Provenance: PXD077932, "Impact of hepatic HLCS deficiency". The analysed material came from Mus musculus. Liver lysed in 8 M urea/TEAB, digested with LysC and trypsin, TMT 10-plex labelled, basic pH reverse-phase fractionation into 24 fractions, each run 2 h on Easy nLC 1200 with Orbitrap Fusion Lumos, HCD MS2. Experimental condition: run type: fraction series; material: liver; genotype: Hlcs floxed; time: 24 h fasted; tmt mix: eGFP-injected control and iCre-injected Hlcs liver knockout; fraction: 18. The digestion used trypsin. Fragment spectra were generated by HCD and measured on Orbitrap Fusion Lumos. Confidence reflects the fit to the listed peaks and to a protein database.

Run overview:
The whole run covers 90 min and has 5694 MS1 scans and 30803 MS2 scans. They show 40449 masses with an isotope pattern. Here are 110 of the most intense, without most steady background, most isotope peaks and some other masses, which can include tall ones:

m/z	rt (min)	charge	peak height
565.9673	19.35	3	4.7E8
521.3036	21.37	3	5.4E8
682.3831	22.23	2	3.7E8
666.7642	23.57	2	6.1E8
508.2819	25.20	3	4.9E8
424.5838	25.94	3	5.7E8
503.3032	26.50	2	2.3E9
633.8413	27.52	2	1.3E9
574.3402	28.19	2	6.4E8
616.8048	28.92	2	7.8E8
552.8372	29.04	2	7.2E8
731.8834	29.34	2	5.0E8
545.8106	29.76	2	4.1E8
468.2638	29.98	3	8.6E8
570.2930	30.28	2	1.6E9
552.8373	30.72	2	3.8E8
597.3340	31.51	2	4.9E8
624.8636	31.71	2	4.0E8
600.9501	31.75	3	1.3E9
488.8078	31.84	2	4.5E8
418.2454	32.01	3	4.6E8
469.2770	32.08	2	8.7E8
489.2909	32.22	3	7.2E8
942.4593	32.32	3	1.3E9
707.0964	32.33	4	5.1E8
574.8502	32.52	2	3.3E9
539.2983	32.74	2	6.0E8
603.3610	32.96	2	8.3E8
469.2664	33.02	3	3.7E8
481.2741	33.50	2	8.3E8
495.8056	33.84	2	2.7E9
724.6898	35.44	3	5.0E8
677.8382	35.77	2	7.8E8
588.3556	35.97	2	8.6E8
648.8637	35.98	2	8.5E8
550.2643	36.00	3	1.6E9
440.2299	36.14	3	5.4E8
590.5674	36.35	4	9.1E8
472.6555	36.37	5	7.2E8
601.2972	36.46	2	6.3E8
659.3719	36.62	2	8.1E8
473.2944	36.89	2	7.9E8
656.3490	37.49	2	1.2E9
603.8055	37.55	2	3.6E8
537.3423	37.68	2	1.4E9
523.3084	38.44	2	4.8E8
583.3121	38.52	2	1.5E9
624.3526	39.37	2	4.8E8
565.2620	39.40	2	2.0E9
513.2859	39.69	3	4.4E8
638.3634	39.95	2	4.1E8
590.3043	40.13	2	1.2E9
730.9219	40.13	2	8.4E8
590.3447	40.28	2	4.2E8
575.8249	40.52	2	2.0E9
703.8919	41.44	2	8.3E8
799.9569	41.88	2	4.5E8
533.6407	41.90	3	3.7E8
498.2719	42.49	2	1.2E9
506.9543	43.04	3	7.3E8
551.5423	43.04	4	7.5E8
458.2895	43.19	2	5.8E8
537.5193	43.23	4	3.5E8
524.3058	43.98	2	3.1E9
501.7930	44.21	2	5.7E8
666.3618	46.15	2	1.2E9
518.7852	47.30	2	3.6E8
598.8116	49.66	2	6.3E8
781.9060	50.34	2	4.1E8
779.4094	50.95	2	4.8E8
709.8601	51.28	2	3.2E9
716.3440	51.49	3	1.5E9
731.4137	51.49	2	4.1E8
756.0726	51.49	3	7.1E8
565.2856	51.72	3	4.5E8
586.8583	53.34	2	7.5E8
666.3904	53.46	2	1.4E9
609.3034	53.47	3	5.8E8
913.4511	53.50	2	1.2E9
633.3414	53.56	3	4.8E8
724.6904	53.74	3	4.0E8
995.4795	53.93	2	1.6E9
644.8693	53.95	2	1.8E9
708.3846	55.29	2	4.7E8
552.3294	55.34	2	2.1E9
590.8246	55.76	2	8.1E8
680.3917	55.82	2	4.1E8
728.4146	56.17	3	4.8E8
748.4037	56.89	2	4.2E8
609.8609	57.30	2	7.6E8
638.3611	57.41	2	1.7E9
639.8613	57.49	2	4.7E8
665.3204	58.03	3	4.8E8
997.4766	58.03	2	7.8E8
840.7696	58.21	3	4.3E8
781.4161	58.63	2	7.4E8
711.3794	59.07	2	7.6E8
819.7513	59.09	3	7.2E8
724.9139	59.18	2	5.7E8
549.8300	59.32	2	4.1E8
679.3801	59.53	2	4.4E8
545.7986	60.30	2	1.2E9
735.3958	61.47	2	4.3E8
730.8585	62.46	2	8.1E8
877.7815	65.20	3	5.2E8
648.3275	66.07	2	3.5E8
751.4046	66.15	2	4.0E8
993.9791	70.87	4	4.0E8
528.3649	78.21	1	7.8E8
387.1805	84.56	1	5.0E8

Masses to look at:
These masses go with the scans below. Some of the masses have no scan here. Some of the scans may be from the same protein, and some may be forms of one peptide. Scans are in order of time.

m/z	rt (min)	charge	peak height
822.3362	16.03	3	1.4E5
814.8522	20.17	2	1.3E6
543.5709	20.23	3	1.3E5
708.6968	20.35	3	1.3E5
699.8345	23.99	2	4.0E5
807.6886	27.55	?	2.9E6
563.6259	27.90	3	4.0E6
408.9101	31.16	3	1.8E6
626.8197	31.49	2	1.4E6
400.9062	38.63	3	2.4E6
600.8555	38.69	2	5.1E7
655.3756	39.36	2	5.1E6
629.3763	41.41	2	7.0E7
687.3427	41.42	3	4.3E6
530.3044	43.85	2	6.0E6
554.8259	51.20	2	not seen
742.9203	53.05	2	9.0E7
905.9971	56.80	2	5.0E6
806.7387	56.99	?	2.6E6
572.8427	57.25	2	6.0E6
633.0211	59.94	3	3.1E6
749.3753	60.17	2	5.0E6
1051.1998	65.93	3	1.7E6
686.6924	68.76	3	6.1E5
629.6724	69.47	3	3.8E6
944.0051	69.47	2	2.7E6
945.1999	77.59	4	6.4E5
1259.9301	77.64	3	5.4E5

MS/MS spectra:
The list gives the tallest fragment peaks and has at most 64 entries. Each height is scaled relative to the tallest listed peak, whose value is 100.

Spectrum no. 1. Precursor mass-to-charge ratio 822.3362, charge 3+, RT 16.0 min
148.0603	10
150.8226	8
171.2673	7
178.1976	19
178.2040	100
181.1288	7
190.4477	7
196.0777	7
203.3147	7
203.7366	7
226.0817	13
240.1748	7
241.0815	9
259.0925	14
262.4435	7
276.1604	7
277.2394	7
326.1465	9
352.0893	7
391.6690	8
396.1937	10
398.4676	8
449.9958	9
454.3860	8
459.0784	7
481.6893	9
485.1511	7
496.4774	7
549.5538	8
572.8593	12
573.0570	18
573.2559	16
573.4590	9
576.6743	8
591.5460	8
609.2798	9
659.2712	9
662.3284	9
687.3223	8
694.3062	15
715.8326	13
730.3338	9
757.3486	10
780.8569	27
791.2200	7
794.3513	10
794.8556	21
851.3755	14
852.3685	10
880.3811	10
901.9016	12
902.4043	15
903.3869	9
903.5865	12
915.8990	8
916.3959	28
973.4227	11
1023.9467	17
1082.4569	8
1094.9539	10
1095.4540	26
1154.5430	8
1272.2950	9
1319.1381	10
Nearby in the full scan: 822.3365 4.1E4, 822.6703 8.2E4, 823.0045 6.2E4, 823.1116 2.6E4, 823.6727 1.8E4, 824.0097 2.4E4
Sequence: ADRLEGDRSEGSGQENENEDEE
Match confidence: 90%
From: DDB1- and CUL4-associated factor 6 (Dcaf6, Q9DC22)
Fragment ions:
ion	m/z
b16^2+	851.3755
y2-18	259.0925
b15^2+	794.3513
y1	148.0603
b7	757.3486
b20^2+	1094.9539
b3-17	326.1465
b17^2+	915.8990

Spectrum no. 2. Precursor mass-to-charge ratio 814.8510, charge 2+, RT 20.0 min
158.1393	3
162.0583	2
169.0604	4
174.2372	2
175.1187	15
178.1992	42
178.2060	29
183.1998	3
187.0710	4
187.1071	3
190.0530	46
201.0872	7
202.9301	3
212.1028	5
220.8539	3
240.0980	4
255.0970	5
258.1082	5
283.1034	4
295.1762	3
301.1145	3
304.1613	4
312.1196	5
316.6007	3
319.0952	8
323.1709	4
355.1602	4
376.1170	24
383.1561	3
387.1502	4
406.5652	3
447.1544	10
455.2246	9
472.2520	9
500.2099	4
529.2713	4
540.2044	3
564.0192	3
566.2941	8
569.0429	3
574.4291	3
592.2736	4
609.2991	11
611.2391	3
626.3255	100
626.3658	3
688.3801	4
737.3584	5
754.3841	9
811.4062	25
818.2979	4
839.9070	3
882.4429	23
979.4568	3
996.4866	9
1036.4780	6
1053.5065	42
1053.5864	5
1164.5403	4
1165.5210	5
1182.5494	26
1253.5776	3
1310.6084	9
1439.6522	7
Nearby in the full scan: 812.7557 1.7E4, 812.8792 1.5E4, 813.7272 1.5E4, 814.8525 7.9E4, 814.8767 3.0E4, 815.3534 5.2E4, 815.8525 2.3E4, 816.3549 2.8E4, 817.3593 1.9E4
Sequence: [+42.0106]-M[+15.9949]EGAEGNAGQPGPAER
Match confidence: 99%
From: FERM domain-containing protein 8 (Frmd8, Q3UFK8)
Fragment ions:
ion	m/z
y6	626.3255
b1	190.0530
y11	1053.5065
y12	1182.5494
y8	811.4062
b3	376.1170
y9	882.4429
y1	175.1187
y6-17	609.2991
b4	447.1544
y10	996.4866
y4	472.2520
y7	754.3841
y4-17	455.2246
y14	1310.6084
b2	319.0952
internal AE	201.0872
y15	1439.6522
y11-17	1036.4780
y7-17	737.3584
y12-17	1165.5210
internal EGA	258.1082
b2-64	255.0970
b3-64	312.1196
y5	529.2713
internal EGA-18	240.0980
internal EG-18	169.0604
internal EGN-18	283.1034
internal EGAE	387.1502
internal PGPA	323.1709
y12-18	1164.5403
b8	818.2979
internal EG	187.0710
internal GPAE	355.1602
y2	304.1613
y10-17	979.4568
b4-64	383.1561
y13	1253.5776
internal EGN	301.1145
a1	162.0583

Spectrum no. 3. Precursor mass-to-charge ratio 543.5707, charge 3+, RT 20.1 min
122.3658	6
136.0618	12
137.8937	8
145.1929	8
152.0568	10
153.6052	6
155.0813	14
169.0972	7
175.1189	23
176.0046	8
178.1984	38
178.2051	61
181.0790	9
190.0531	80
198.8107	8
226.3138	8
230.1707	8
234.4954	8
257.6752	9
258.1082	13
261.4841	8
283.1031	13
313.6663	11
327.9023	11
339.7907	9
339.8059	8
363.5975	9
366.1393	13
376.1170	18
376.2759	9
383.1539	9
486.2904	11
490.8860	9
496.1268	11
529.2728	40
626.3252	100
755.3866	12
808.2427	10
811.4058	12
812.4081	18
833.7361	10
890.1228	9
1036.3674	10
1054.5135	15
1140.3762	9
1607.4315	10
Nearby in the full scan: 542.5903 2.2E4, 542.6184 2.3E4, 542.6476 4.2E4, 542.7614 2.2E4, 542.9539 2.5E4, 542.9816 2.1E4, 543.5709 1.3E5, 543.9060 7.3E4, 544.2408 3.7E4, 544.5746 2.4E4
The same neutral mass as scan 2, at another charge and at about the same time. Recurring here: that scan's b1, b3, y1, y5, y6 and y8.
Sequence: [+42.0106]-M[+15.9949]EGAEGNAGQPGPAER
Match confidence: 90%
From: FERM domain-containing protein 8 (Frmd8, Q3UFK8)
Fragment ions:
ion	m/z
y6	626.3252
b1	190.0531
y5	529.2728
y1	175.1189
b3	376.1170
internal EGA	258.1082
y8	811.4058
y6^2+	313.6663
b4-64	383.1539

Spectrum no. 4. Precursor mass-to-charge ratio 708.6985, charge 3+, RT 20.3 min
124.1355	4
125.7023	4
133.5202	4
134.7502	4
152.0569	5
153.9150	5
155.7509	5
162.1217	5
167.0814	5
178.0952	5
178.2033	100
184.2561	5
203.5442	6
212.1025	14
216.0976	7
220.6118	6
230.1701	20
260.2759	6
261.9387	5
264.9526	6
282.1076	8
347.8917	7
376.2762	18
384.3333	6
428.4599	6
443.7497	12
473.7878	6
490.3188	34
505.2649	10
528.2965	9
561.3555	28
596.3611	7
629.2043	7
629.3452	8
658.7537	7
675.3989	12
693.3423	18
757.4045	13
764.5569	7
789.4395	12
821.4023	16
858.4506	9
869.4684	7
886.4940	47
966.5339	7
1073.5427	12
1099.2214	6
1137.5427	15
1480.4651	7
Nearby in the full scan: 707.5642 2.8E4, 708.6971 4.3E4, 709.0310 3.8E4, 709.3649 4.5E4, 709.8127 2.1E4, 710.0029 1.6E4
Sequence: [+229.1629]-M[+15.9949]QSTQTTNTPNNANK[+229.1629]
Match confidence: 99%
From: Terminal nucleotidyltransferase 4B (Tent4b, Q68ED3)
Fragment ions:
ion	m/z
y6	886.4940
y2	490.3188
y3	561.3555
tag ion	230.1701
b4	693.3423
y1	376.2762
b5	821.4023
b8	1137.5427
b5-64	757.4045
b8-64	1073.5427
y4	675.3989
y6^2+	443.7497
y5	789.4395
b2	505.2649
b3-64	528.2965
b6-64	858.4506
b4-64	629.3452
y6-17	869.4684

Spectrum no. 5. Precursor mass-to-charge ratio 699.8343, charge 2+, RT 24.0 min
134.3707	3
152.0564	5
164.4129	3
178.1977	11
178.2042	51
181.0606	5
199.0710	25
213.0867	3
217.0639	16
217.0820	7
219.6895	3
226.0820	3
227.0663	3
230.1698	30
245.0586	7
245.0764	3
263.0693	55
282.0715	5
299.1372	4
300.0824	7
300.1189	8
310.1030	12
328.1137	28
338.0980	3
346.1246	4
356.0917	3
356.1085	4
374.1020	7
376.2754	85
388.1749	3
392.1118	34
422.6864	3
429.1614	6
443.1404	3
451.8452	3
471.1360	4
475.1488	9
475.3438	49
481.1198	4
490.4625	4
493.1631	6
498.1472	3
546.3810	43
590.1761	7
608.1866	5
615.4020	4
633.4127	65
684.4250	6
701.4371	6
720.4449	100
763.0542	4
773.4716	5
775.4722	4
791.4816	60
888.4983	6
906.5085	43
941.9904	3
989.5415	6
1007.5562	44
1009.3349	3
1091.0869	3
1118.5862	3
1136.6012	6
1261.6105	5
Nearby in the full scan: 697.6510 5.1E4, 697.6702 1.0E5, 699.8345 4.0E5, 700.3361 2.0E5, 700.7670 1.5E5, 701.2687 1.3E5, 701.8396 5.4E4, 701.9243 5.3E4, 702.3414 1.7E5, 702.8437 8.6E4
Sequence: M[+15.9949]DETDASSAVK[+229.1629]
Match confidence: 99%
From: TAR DNA-binding protein 43 (Tardbp, Q921F2)
Fragment ions:
ion	m/z
y5	720.4449
y1	376.2754
y4	633.4127
y6	791.4816
b2	263.0693
y2	475.3438
y8	1007.5562
y3	546.3810
y7	906.5085
b3	392.1118
tag ion	230.1698
b3-64	328.1137
b2-64	199.0710
b4-18	475.1488
b5-18	590.1761
internal TD	217.0820
b2-18	245.0586
b3-18	374.1020
b4	493.1631
b4-64	429.1614
y9	1136.6012
y7-18	888.4983
y8-18	989.5415
y6-18	773.4716
b5	608.1866
y4-18	615.4020
internal DET	346.1246
y9-18	1118.5862
internal DE	245.0764
internal DE-18	227.0663

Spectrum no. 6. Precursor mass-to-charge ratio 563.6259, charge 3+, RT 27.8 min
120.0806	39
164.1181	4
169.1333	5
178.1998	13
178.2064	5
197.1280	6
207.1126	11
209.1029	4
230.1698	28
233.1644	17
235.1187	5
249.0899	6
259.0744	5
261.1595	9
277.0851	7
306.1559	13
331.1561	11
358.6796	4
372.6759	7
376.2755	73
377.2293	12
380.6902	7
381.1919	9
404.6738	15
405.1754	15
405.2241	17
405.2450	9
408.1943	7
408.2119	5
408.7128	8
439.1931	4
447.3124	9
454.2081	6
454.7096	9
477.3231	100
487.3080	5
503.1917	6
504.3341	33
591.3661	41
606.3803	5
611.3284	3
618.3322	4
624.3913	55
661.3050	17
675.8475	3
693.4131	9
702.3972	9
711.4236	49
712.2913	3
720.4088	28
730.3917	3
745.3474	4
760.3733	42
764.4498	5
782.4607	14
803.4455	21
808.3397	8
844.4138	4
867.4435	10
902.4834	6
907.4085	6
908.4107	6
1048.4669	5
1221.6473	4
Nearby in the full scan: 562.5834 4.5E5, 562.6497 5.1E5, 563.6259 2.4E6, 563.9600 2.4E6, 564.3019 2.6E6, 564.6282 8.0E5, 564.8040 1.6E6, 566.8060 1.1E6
Sequence: VPAHPSGNM[+15.9949]ASFTK[+229.1629]
Match confidence: 99%
From: Retinoic acid receptor RXR-alpha (Rxra, P28700)
Fragment ions:
ion	m/z
y2	477.3231
y1	376.2755
y3	624.3913
y4	711.4236
b8	760.3733
imm(F)	120.0806
tag ion	230.1698
b4	405.2241
y5	782.4607
internal PAH	306.1559
a4	377.2293
y4-18	693.4131
b8^2+	380.6902
b9^2+	454.2081
internal PSGNM[+15.9949]	503.1917
b9 13C	908.4107
b2	197.1280
b9	907.4085
y5-18	764.4498
internal HP	235.1187
y3-18	606.3803
a2	169.1333
internal AH	209.1029

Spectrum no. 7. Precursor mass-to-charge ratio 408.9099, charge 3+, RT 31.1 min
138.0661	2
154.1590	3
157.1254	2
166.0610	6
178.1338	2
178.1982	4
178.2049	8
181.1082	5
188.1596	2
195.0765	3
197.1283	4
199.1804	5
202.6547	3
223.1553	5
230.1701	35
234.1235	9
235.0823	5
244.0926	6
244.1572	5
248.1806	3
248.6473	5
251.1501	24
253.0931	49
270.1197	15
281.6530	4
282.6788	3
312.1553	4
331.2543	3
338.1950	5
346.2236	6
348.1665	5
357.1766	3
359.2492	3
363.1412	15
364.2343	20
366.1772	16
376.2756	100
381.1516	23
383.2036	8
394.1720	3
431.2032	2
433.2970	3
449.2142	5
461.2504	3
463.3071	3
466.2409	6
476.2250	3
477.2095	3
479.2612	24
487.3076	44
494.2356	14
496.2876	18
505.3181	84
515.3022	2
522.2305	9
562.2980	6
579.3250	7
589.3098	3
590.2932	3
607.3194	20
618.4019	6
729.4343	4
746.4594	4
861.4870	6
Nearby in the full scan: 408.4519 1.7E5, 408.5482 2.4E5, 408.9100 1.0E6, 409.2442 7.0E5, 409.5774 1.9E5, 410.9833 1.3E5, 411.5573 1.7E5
Sequence: LLHDQIEK[+229.1629]
Match confidence: 90%
Other contenders: LHLDQIEK[+229.1629], 5%
These differ by one swap of neighbours.
From: Nucleoprotein TPR (Tpr, F6ZDS4)
Fragment ions, taking the likeliest candidate:
ion	m/z
y1	376.2756
y2	505.3181
internal HD	253.0931
y2-18	487.3076
tag ion	230.1701
b4	479.2612
internal LH	251.1501
internal HDQ	381.1516
b5	607.3194
b3	364.2343
internal LHD	366.1772
internal LHDQ	494.2356
a5	579.3250
b3-18	346.2236
internal DQ	244.0926
y3	618.4019
y5	861.4870
internal LH-28	223.1553
y2-18^2+	244.1572
a2	199.1804
y4-17	729.4343
y4	746.4594
b4-18	461.2504
b5-17	590.2932
b5-18	589.3098
internal DQI	357.1766
y1-17	359.2492

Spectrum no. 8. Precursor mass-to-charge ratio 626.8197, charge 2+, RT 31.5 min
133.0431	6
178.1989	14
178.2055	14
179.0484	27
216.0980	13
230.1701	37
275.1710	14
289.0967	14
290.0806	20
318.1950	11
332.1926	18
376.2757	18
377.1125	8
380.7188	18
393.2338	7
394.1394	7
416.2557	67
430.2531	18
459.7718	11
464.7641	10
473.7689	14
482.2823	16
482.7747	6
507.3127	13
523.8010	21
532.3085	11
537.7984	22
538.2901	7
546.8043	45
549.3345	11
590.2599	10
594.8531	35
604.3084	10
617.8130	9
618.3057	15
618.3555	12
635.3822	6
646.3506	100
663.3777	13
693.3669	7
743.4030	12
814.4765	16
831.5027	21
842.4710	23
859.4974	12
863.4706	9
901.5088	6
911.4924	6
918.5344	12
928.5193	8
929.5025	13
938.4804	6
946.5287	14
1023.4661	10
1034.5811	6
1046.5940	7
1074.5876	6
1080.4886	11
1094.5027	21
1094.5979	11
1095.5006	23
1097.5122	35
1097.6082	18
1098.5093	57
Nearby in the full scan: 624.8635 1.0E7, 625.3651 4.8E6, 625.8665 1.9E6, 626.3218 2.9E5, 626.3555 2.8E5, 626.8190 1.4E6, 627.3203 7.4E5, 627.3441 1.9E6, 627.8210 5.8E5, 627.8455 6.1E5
Sequence: [+229.1629]-YRNPVSQC[+57.0215]
Match confidence: 99%
From: TAR DNA-binding protein 43 (Tardbp, Q921F2)
Fragment ions:
ion	m/z
b3-17	646.3506
tag ion	230.1701
y1	179.0484
b5-17	842.4710
b7^2+	537.7984
a5	831.5027
y2-17	290.0806
b4^2+	380.7188
b5^2+	430.2531
precursor-17^2+	618.3057
y2-18	289.0967
b6^2+	473.7689
b6	946.5287
b3	663.3777
b6-17	929.5025
b5	859.4974
b4-17	743.4030
a6	918.5344
b2	549.3345
b2-17	532.3085
b6-18^2+	464.7641
y5	590.2599
precursor-18^2+	617.8130
b6-18	928.5193
y3-17	377.1125
y3	394.1394
a7	1046.5940
b1	393.2338
a3	635.3822
imm(C(cam))	133.0431
b7	1074.5876

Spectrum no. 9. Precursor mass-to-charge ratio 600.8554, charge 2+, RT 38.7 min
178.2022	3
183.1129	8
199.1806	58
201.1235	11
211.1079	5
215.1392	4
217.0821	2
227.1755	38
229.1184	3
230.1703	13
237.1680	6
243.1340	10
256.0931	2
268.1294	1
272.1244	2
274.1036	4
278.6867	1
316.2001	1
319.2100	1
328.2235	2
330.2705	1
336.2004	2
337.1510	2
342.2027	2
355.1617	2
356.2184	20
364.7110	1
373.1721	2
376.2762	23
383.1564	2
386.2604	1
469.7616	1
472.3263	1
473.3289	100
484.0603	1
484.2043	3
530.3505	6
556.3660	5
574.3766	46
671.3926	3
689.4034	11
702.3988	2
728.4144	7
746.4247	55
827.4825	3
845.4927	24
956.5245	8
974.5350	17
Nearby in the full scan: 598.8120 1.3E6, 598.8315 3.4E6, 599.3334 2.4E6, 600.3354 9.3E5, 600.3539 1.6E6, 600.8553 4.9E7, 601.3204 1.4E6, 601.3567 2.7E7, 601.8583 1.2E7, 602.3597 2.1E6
Sequence: IIEVGDTPK[+229.1629]
Match confidence: 99%
From: Protein transport protein Sec61 subunit alpha isoform 1 (Sec61a1, P61620) (or a close relative)
Fragment ions:
ion	m/z
y2	473.3289
a2	199.1806
y5	746.4247
y3	574.3766
b2	227.1755
y6	845.4927
y1	376.2762
b3	356.2184
y7	974.5350
tag ion	230.1703
y4	689.4034
internal EV-28	201.1235
internal IE	243.1340
y7-18	956.5245
y5-18	728.4144
y3-18	556.3660
internal EV-18	211.1079
internal GDT	274.1036
internal IE-28	215.1392
y6-18	827.4825
internal EV	229.1184
y4-18	671.3926
internal VGD	272.1244
y4-18^2+	336.2004
internal DT	217.0821
internal VGDT	373.1721
internal GDT-18	256.0931
a3	328.2235
internal IEV	342.2027
y5-18^2+	364.7110

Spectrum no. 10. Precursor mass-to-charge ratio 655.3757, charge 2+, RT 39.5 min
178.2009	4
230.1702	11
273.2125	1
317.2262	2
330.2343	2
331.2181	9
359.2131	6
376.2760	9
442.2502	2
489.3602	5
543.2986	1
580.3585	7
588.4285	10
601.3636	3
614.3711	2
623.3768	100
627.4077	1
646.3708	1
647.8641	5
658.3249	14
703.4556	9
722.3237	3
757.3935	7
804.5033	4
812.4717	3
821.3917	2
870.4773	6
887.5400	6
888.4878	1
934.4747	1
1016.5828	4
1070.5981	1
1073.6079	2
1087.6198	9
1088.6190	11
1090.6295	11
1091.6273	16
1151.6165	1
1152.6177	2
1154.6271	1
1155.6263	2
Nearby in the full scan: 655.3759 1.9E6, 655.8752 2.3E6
Sequence: [+229.1629]-EM[+15.9949]TDVLK[+229.1629]
Match confidence: 99%
From: Transcription elongation factor SPT5 (Supt5h, O55201)
Fragment ions:
ion	m/z
precursor-64^2+	623.3768
b4-64	658.3249
tag ion	230.1702
y3	588.4285
y1	376.2760
y4	703.4556
a1	331.2181
b5-64	757.3935
y6-64	887.5400
b6-64	870.4773
b1	359.2131
y2	489.3602
y5	804.5033
b4	722.3237
b2-64	442.2502
b5	821.3917
b6	934.4747
precursor-18^2+	646.3708
b3-64	543.2986

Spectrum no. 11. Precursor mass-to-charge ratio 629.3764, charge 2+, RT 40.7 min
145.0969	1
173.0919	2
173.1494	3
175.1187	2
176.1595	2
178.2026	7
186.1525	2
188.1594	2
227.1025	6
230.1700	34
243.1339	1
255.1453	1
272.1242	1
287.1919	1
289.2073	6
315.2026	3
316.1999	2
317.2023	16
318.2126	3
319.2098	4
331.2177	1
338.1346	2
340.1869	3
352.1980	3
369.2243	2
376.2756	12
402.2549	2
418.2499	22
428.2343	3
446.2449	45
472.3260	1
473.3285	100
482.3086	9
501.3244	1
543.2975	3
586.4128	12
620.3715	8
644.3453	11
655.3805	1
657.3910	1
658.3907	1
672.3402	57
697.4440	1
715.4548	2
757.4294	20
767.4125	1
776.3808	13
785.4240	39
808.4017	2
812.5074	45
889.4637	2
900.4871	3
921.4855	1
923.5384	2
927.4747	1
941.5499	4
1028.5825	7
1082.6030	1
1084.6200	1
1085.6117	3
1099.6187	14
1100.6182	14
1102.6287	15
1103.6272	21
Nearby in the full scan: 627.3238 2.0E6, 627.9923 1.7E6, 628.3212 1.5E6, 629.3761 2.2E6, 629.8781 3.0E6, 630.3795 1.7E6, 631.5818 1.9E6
Sequence: [+229.1629]-SEPLEPK[+229.1629]
Match confidence: 60%
Fragment ions:
ion	m/z
y2	473.3285
b2	446.2449
y5	812.5074
b5	785.4240
tag ion	230.1700
a2	418.2499
a5	757.4294
b1	317.2023
y1	376.2756
precursor-18^2+	620.3715
internal EP	227.1025
a1	289.2073
y6	941.5499
b3	543.2975
b2-18	428.2343
internal EPL	340.1869
y4	715.4548
y6-18	923.5384
b5-18	767.4125
internal LE	243.1339
y4-18	697.4440

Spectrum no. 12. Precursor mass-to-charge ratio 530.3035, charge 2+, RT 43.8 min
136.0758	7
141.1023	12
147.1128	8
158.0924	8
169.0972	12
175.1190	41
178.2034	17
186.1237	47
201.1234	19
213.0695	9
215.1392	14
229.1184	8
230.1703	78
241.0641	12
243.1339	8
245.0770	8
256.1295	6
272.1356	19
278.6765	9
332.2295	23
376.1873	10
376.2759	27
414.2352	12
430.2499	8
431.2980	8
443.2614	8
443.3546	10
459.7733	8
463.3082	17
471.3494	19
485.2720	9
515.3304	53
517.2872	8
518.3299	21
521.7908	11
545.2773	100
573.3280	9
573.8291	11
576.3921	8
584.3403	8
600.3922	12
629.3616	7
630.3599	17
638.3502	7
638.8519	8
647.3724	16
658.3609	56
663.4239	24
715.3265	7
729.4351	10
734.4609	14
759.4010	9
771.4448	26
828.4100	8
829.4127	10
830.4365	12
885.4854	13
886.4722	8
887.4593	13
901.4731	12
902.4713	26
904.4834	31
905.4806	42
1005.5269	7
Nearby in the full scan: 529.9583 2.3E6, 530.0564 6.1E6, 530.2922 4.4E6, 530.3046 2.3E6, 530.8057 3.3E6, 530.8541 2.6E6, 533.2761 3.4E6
Sequence: [+229.1629]-AEDLLNR
Match confidence: 99%
From: Golgin subfamily A member 5 (Golga5, Q9QYE6)
Fragment ions:
ion	m/z
b3	545.2773
tag ion	230.1703
b4	658.3609
y4	515.3304
y1	175.1190
b5	771.4448
y2-17	272.1356
y5	630.3599
b6	885.4854
precursor-17^2+	521.7908
y6	759.4010
y1-17	158.0924
a3	517.2872
b2	430.2499

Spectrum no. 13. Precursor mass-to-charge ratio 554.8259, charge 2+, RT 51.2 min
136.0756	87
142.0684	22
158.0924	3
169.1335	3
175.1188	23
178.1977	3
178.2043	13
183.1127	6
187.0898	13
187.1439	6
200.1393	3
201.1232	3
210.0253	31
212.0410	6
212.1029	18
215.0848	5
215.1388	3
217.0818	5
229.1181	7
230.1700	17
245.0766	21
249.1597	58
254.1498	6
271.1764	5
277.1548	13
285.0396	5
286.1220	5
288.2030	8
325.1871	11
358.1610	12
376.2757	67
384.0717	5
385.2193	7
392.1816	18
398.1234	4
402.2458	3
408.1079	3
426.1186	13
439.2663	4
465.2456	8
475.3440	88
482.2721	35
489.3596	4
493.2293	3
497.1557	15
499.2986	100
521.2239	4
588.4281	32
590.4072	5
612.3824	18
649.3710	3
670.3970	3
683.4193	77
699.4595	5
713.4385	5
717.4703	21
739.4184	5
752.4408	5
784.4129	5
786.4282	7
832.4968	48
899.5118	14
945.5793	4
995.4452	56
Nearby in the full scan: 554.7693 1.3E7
Sequence: YLDEIVK[+229.1629]
Match confidence: 99%
From: Nucleoprotein TPR (Tpr, F6ZDS4)
Fragment ions:
ion	m/z
y2	475.3440
imm(Y)	136.0756
y1	376.2757
a2	249.1597
y5	832.4968
y3	588.4281
y4	717.4703
b3	392.1816
tag ion	230.1700
b2	277.1548
internal LDE	358.1610
y4-18	699.4595
b4	521.2239
y6	945.5793
a4	493.2293

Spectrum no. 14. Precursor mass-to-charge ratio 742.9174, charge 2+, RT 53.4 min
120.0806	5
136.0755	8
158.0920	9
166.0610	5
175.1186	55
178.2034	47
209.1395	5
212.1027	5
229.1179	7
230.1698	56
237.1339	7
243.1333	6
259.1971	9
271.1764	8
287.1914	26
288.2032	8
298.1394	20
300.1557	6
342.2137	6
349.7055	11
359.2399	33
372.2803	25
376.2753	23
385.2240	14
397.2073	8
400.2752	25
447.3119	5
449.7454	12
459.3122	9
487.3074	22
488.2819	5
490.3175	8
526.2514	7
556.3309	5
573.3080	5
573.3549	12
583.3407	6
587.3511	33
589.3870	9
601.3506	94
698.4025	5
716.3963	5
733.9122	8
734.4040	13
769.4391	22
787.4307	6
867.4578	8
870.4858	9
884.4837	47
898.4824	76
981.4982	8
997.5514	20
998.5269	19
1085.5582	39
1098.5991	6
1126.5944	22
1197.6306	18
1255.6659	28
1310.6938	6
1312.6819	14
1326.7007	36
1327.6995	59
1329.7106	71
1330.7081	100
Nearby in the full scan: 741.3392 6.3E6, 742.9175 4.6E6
Sequence: [+229.1629]-GLSNPAEVEALR
Match confidence: 99%
From: Retinoic acid receptor RXR-alpha (Rxra, P28700)
Fragment ions:
ion	m/z
b4	601.3506
b7	898.4824
tag ion	230.1698
y1	175.1186
y8	884.4837
y10	1085.5582
y5	587.3511
y3	359.2399
b1	287.1914
b2	400.2752
a2	372.2803
b6	769.4391
b9	1126.5944
b3	487.3074
b8	997.5514
internal PAE	298.1394
y9	998.5269
b10	1197.6306
precursor-17^2+	734.4040
a4	573.3549
a1	259.1971
y1-17	158.0920
a3	459.3122
a7	870.4858
internal PAEV	397.2073
y2-17	271.1764
precursor-18^2+	733.9122
y9-17	981.4982
y2	288.2032
y8-17	867.4578
internal EV	229.1179
internal PAEVE	526.2514
b4-18	583.3407
a9	1098.5991
internal AEV	300.1557
y3-17	342.2137
y7	787.4307
y6	716.3963
y4	488.2819
b5	698.4025
internal NP	212.1027

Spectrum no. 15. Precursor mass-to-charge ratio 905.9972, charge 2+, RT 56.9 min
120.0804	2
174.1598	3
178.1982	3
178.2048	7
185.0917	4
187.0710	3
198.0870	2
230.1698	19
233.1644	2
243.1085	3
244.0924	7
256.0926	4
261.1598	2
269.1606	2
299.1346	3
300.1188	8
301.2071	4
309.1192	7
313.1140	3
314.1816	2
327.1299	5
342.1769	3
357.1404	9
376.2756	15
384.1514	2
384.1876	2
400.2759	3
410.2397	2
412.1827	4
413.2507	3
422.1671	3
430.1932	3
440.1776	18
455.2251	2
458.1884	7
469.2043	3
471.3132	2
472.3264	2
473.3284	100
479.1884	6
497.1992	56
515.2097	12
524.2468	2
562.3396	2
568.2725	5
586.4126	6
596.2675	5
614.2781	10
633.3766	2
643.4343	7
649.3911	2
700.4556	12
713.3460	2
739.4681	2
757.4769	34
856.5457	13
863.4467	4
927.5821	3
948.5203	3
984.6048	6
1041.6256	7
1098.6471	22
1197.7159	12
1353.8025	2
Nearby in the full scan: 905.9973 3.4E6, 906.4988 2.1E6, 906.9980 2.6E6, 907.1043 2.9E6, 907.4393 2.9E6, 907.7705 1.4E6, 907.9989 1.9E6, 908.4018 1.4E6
Sequence: [+42.0106]-AADGTGVVGGGAVGGGLPK[+229.1629]
Match confidence: 99%
From: Choline/ethanolamine kinase (Chkb, O55229)
Fragment ions:
ion	m/z
y2	473.3284
b6-18	497.1992
y6	757.4769
y11	1098.6471
tag ion	230.1698
b5-18	440.1776
y1	376.2756
y7	856.5457
y12	1197.7159
y5	700.4556
b6	515.2097
b7	614.2781
b4	357.1404
b3	300.1188
y4	643.4343
b5	458.1884
internal ADG	244.0924
y10	1041.6256
y9	984.6048
y3	586.4126
b7-18	596.2675
b2	185.0917
y8	927.5821
a5	430.1932
internal GGGA	243.1085
internal AD	187.0710
y14	1353.8025
b8	713.3460

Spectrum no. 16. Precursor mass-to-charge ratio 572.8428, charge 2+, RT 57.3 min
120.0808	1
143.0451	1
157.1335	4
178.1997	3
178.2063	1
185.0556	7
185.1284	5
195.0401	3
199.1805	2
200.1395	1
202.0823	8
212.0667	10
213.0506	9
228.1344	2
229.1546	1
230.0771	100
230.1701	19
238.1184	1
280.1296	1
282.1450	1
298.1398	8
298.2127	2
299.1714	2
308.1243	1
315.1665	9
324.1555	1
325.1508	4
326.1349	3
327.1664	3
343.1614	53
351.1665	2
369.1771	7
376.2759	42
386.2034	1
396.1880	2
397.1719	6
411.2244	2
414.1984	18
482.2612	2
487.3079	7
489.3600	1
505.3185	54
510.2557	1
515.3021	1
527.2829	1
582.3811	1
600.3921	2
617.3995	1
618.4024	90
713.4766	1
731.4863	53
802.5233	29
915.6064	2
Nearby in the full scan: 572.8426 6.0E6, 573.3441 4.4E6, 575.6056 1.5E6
Sequence: GNEILELK[+229.1629]
Match confidence: 98%
From: Nucleoprotein TPR (Tpr, F6ZDS4)
Fragment ions:
ion	m/z
y3	618.4024
y4	731.4863
y1	376.2759
tag ion	230.1701
b4	414.1984
y6^2+	487.3079
b4-17	397.1719
b4-18	396.1880
y3-18	600.3921
b5	527.2829
b5-17	510.2557
y4-18	713.4766
y2	489.3600
a4	386.2034

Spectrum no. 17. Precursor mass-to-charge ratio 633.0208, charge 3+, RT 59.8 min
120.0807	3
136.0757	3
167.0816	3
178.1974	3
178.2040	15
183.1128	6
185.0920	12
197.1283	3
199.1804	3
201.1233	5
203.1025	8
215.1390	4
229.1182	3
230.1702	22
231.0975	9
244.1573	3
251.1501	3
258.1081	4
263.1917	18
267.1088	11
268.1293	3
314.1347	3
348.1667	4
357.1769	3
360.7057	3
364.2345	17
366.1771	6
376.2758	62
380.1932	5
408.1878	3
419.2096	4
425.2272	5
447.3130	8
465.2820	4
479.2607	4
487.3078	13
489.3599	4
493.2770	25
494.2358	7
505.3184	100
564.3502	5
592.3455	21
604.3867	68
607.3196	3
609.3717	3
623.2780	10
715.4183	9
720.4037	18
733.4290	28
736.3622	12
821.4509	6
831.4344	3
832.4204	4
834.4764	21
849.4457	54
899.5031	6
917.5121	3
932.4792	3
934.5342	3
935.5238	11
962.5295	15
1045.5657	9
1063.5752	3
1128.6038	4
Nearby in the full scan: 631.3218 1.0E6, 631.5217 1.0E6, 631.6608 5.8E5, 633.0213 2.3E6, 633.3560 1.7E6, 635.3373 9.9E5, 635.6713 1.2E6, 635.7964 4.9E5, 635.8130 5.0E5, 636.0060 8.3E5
Sequence: LLHEVQELTTEVEK[+229.1629]
Match confidence: 99%
From: Dynactin subunit 2 (Dctn2, Q99KJ8)
Fragment ions:
ion	m/z
y2	505.3184
y3	604.3867
y1	376.2758
b7	849.4457
y4	733.4290
b4	493.2770
tag ion	230.1702
y5	834.4764
b5	592.3455
b6	720.4037
b3	364.2345
b8	962.5295
y2-18	487.3078
internal TT-18	185.0920
internal HE	267.1088
y6	935.5238
internal TE	231.0975
y4-18	715.4183
b9-18	1045.5657
internal TT	203.1025
internal HEVQ	494.2358
internal HEV	366.1771
a7	821.4509
b7^2+	425.2272
internal EV-28	201.1233
a5	564.3502
internal LHE	380.1932
internal HEV-18	348.1667
b7-17	832.4204
a4	465.2820
internal QE	258.1081
internal LHEV	479.2607
internal LT	215.1390
b6^2+	360.7057
y2-18^2+	244.1573
y6-18	917.5121
b7-18	831.4344
a2	199.1804
internal LH	251.1501
internal EVQ	357.1769
internal EV	229.1182
a8	934.5342
internal LT-18	197.1283
b9	1063.5752

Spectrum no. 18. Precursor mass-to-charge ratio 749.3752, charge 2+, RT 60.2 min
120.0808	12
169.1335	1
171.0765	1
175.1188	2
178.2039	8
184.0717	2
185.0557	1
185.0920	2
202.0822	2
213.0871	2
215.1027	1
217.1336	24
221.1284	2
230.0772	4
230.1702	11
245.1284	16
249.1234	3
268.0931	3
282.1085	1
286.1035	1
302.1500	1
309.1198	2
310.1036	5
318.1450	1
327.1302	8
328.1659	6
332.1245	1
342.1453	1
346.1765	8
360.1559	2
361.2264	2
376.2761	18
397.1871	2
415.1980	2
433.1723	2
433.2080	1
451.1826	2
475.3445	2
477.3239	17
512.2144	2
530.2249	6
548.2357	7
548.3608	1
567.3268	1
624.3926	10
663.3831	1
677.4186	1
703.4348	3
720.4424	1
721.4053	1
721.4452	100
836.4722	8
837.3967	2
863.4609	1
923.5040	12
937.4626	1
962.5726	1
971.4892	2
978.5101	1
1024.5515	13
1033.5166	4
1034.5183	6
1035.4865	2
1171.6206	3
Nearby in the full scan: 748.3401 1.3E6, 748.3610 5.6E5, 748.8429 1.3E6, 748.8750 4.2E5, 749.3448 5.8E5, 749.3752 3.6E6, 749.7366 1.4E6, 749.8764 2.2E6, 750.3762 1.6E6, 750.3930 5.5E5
Sequence: NDPFTSDPFTK[+229.1629]
Match confidence: 99%
From: Epidermal growth factor receptor substrate 15-like 1 (Eps15l1, Q60902)
Fragment ions:
ion	m/z
y4	721.4452
internal PF-28	217.1336
y1	376.2761
y2	477.3239
internal PF	245.1284
y7	1024.5515
imm(F)	120.0808
y6	923.5040
tag ion	230.1702
y3	624.3926
b3	327.1302
y5	836.4722
internal PFT	346.1765
internal PFTSD	548.2357
internal PFT-18	328.1659
b3-17	310.1036
b2	230.0772
internal FT	249.1234
y4-18	703.4348
y8	1171.6206
a2	202.0822
b3-18	309.1198
internal DP-28	185.0920
internal FT-28	221.1284
internal FTSD	451.1826
internal DPF	360.1559
internal DP	213.0871
internal PFTS	433.2080

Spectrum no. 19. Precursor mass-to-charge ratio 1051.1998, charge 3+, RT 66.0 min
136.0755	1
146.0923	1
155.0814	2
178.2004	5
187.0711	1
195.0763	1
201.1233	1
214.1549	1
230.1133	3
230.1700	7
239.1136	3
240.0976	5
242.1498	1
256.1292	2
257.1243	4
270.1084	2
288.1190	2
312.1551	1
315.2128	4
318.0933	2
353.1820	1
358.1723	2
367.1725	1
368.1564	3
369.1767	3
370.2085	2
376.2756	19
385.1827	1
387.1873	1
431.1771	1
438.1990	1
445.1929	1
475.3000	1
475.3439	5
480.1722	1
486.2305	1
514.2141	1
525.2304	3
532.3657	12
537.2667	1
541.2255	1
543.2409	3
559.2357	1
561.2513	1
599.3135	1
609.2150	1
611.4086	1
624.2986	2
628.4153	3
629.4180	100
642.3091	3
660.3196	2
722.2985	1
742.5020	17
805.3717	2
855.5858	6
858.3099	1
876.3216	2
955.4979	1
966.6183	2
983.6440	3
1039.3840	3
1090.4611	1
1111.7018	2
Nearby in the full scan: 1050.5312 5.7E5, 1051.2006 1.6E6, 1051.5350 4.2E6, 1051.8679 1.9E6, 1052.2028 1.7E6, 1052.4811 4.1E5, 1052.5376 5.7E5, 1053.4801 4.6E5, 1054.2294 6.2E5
Sequence: SSVGETVYGGSDELSDDITQQQLLPGVK[+229.1629]
Match confidence: 90%
From: Transcription elongation factor SPT5 (Supt5h, O55201)
Fragment ions:
ion	m/z
y4	629.4180
y1	376.2756
y5	742.5020
y3	532.3657
tag ion	230.1700
y6	855.5858
y2	475.3439
internal QQ	257.1243
y4^2+	315.2128
b7-18	642.3091
internal TQ	230.1133
y7	983.6440
b6-18	543.2409
b3-18	256.1292
internal GET-18	270.1084
internal QQL	370.2085
internal TQQ	358.1723
internal SDD	318.0933
b8-18	805.3717
internal GET	288.1190
y8	1111.7018
internal PG	155.0814
y7-17	966.6183
b7	660.3196
internal LSDD	431.1771
y4-18	611.4086
internal QL	242.1498
internal TV	201.1233
b6	561.2513
internal VGET	387.1873
internal TQQQ	486.2305
internal SDEL	445.1929
internal QQQ	385.1827
internal GE	187.0711
imm(Y)	136.0755
internal QL-28	214.1549

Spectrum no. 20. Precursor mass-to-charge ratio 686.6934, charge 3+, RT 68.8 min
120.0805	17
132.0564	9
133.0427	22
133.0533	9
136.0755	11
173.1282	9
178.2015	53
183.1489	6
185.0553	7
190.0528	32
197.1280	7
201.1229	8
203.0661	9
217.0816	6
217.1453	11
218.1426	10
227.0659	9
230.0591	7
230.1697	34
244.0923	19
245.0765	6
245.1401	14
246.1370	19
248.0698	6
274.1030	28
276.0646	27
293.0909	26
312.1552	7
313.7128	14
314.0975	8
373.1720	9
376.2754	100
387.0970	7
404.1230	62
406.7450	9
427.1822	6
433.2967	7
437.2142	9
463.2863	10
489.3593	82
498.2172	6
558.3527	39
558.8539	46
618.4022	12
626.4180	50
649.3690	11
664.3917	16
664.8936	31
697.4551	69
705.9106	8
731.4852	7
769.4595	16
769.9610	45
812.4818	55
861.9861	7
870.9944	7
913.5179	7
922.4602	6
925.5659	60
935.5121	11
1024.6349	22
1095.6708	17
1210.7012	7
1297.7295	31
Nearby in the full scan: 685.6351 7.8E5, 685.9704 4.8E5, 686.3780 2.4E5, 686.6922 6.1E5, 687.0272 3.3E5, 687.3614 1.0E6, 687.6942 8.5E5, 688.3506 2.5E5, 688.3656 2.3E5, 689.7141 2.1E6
Sequence: [+42.0106]-M[+15.9949]EDSPLPDLRDIELK[+229.1629]
Match confidence: 90%
From: Leucine rich adaptor protein 1-like (Lurap1l, Q8K2P1)
Fragment ions:
ion	m/z
y1	376.2754
y2	489.3593
y7^2+ 13C	558.8539
y7^2+	558.3527
tag ion	230.1697
b1	190.0528
y9^2+	664.3917
y11^2+	769.4595
y3	618.4022
y4	731.4852

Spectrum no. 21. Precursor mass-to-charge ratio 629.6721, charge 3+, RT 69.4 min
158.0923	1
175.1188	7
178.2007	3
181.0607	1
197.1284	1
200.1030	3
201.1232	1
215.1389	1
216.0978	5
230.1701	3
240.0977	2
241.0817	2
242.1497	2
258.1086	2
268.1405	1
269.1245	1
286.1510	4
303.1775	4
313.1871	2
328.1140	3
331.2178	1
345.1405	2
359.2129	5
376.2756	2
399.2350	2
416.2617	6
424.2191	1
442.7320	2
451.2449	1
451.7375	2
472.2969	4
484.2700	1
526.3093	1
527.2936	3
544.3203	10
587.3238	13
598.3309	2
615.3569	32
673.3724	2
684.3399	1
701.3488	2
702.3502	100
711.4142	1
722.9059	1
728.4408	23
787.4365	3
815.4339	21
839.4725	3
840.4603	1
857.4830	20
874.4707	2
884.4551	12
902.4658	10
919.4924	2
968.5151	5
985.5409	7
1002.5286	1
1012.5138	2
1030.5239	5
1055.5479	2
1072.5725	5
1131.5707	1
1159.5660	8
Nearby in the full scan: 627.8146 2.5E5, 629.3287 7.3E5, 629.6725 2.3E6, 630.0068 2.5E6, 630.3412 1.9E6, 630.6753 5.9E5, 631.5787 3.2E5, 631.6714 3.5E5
Sequence: [+229.1629]-ELDDISQEIAQLQR
Match confidence: 99%
From: Epidermal growth factor receptor substrate 15-like 1 (Eps15l1, Q60902)
Fragment ions:
ion	m/z
b4	702.3502
y5	615.3569
y6	728.4408
b5	815.4339
y7	857.4830
b3	587.3238
b6-18	884.4551
b6	902.4658
y4	544.3203
b8	1159.5660
y8	985.5409
y1	175.1188
y3	416.2617
y9	1072.5725
b1	359.2129
b7	1030.5239
internal SQ	216.0978
y8-17	968.5151
b2	472.2969
y2	303.1775
y2-17	286.1510
a5	787.4365
y7-18	839.4725
y4-17	527.2936
internal AQ	200.1030
tag ion	230.1701
y3-17	399.2350
y5-17	598.3309
internal QE	258.1086
internal IAQ	313.1871
b7-18	1012.5138
internal SQE	345.1405
a6	874.4707
y9-17	1055.5479
internal QL	242.1497
internal QE-18	240.0977
a8	1131.5707
a7	1002.5286
y6-17	711.4142
y8-18^2+	484.2700
a1	331.2178
y4-18	526.3093
y7-17	840.4603
internal IS	201.1232
b4-18	684.3399
y1-17	158.0923

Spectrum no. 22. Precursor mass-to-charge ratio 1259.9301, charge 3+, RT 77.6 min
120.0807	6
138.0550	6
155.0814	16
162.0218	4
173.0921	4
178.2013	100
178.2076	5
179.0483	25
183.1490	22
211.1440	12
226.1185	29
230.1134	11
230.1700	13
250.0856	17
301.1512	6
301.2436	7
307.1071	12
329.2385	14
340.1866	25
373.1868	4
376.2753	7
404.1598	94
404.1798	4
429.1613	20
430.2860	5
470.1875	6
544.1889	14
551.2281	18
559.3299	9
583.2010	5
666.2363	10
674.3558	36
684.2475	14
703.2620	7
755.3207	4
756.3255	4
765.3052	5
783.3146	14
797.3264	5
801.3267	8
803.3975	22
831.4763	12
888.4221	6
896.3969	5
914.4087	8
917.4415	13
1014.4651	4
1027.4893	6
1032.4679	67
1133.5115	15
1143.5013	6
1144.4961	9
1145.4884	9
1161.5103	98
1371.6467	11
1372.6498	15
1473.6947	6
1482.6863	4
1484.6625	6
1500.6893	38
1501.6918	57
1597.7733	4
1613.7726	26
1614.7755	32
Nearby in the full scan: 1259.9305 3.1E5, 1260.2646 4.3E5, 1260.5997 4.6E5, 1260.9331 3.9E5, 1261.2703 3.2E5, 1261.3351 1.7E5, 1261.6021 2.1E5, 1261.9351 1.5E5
Sequence: [+229.1629]-VTEDENDEPIEIPSEDDGTVLLSTVTAQFPGAC[+57.0215]
Match confidence: 99%
From: TAR DNA-binding protein 43 (Tardbp, Q921F2)
Fragment ions:
ion	m/z
b8	1161.5103
y4	404.1598
b7	1032.4679
b11 13C	1501.6918
b11	1500.6893
b4	674.3558
b12 13C	1614.7755
internal PGA	226.1185
b12	1613.7726
y1	179.0483
internal EPI	340.1866
internal PI-28	183.1490
b5	803.3975
internal PSED	429.1613
y5	551.2281
y2	250.0856
internal PG	155.0814
b10 13C	1372.6498
a8	1133.5115
b1	329.2385
internal PSEDD	544.1889
b6	917.4415
tag ion	230.1700
y3	307.1071
internal PI	211.1440
b10	1371.6467
b3	559.3299
a1	301.2436
imm(F)	120.0807
internal TAQ	301.1512
b8-18	1143.5013
b2	430.2860
b11-18	1482.6863
internal QFP	373.1868
b7-18	1014.4651
internal TA	173.0921

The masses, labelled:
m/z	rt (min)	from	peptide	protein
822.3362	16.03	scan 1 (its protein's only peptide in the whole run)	ADRLEGDRSEGSGQENENEDEE	Dcaf6 (rests on one peptide)
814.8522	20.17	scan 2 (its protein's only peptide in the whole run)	[+42.0106]-M[+15.9949]EGAEGNAGQPGPAER	Frmd8 (rests on one peptide)
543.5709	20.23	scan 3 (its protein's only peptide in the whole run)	[+42.0106]-M[+15.9949]EGAEGNAGQPGPAER	Frmd8 (rests on one peptide)
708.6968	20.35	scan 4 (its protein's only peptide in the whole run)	[+229.1629]-M[+15.9949]QSTQTTNTPNNANK[+229.1629]	Tent4b (rests on one peptide)
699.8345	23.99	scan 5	M[+15.9949]DETDASSAVK[+229.1629]	Tardbp
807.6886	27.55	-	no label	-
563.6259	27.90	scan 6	VPAHPSGNM[+15.9949]ASFTK[+229.1629]	Rxra
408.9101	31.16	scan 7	LLHDQIEK[+229.1629]	Tpr
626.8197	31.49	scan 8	[+229.1629]-YRNPVSQC[+57.0215]	Tardbp
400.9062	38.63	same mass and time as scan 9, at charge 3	IIEVGDTPK[+229.1629]	Sec61a1 (or a close relative)
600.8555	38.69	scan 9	IIEVGDTPK[+229.1629]	Sec61a1 (or a close relative)
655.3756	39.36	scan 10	[+229.1629]-EM[+15.9949]TDVLK[+229.1629]	Supt5h
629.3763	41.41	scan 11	[+229.1629]-SEPLEPK[+229.1629] (uncertain)	-
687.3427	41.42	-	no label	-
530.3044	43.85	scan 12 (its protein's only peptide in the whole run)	[+229.1629]-AEDLLNR	Golga5 (rests on one peptide)
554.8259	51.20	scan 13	YLDEIVK[+229.1629]	Tpr
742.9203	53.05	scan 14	[+229.1629]-GLSNPAEVEALR	Rxra
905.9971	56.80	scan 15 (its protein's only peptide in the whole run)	[+42.0106]-AADGTGVVGGGAVGGGLPK[+229.1629]	Chkb (rests on one peptide)
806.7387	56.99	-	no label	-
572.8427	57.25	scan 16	GNEILELK[+229.1629]	Tpr
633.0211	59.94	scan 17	LLHEVQELTTEVEK[+229.1629]	Dctn2
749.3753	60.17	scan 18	NDPFTSDPFTK[+229.1629]	Eps15l1
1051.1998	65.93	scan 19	SSVGETVYGGSDELSDDITQQQLLPGVK[+229.1629]	Supt5h
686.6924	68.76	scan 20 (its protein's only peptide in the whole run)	[+42.0106]-M[+15.9949]EDSPLPDLRDIELK[+229.1629]	Lurap1l (rests on one peptide)
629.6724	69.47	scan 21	[+229.1629]-ELDDISQEIAQLQR	Eps15l1
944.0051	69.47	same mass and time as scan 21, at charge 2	[+229.1629]-ELDDISQEIAQLQR	Eps15l1
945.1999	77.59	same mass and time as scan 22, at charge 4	[+229.1629]-VTEDENDEPIEIPSEDDGTVLLSTVTAQFPGAC[+57.0215]	Tardbp
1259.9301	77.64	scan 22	[+229.1629]-VTEDENDEPIEIPSEDDGTVLLSTVTAQFPGAC[+57.0215]	Tardbp

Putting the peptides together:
- Scans 5, 8 and 22: 3 peptides of TAR DNA-binding protein 43 (Tardbp, Q921F2). These scans cover residues 7-39, 43-50 and 85-95 of its 414 residues.
- Scans 6 and 14: 2 peptides of Retinoic acid receptor RXR-alpha (Rxra, P28700). These scans cover residues 124-137 and 387-398 of its 467 residues.
- Scans 7, 13 and 16: 3 peptides of Nucleoprotein TPR (Tpr, F6ZDS4). These scans cover residues 290-297, 496-502 and 1232-1239 of its 2431 residues.
- Scans 10 and 19: 2 peptides of Transcription elongation factor SPT5 (Supt5h, O55201). These scans cover residues 146-173 and 257-263 of its 1082 residues.
- Scans 18 and 21: 2 peptides of Epidermal growth factor receptor substrate 15-like 1 (Eps15l1, Q60902). These scans cover residues 383-396 and 682-692 of its 907 residues.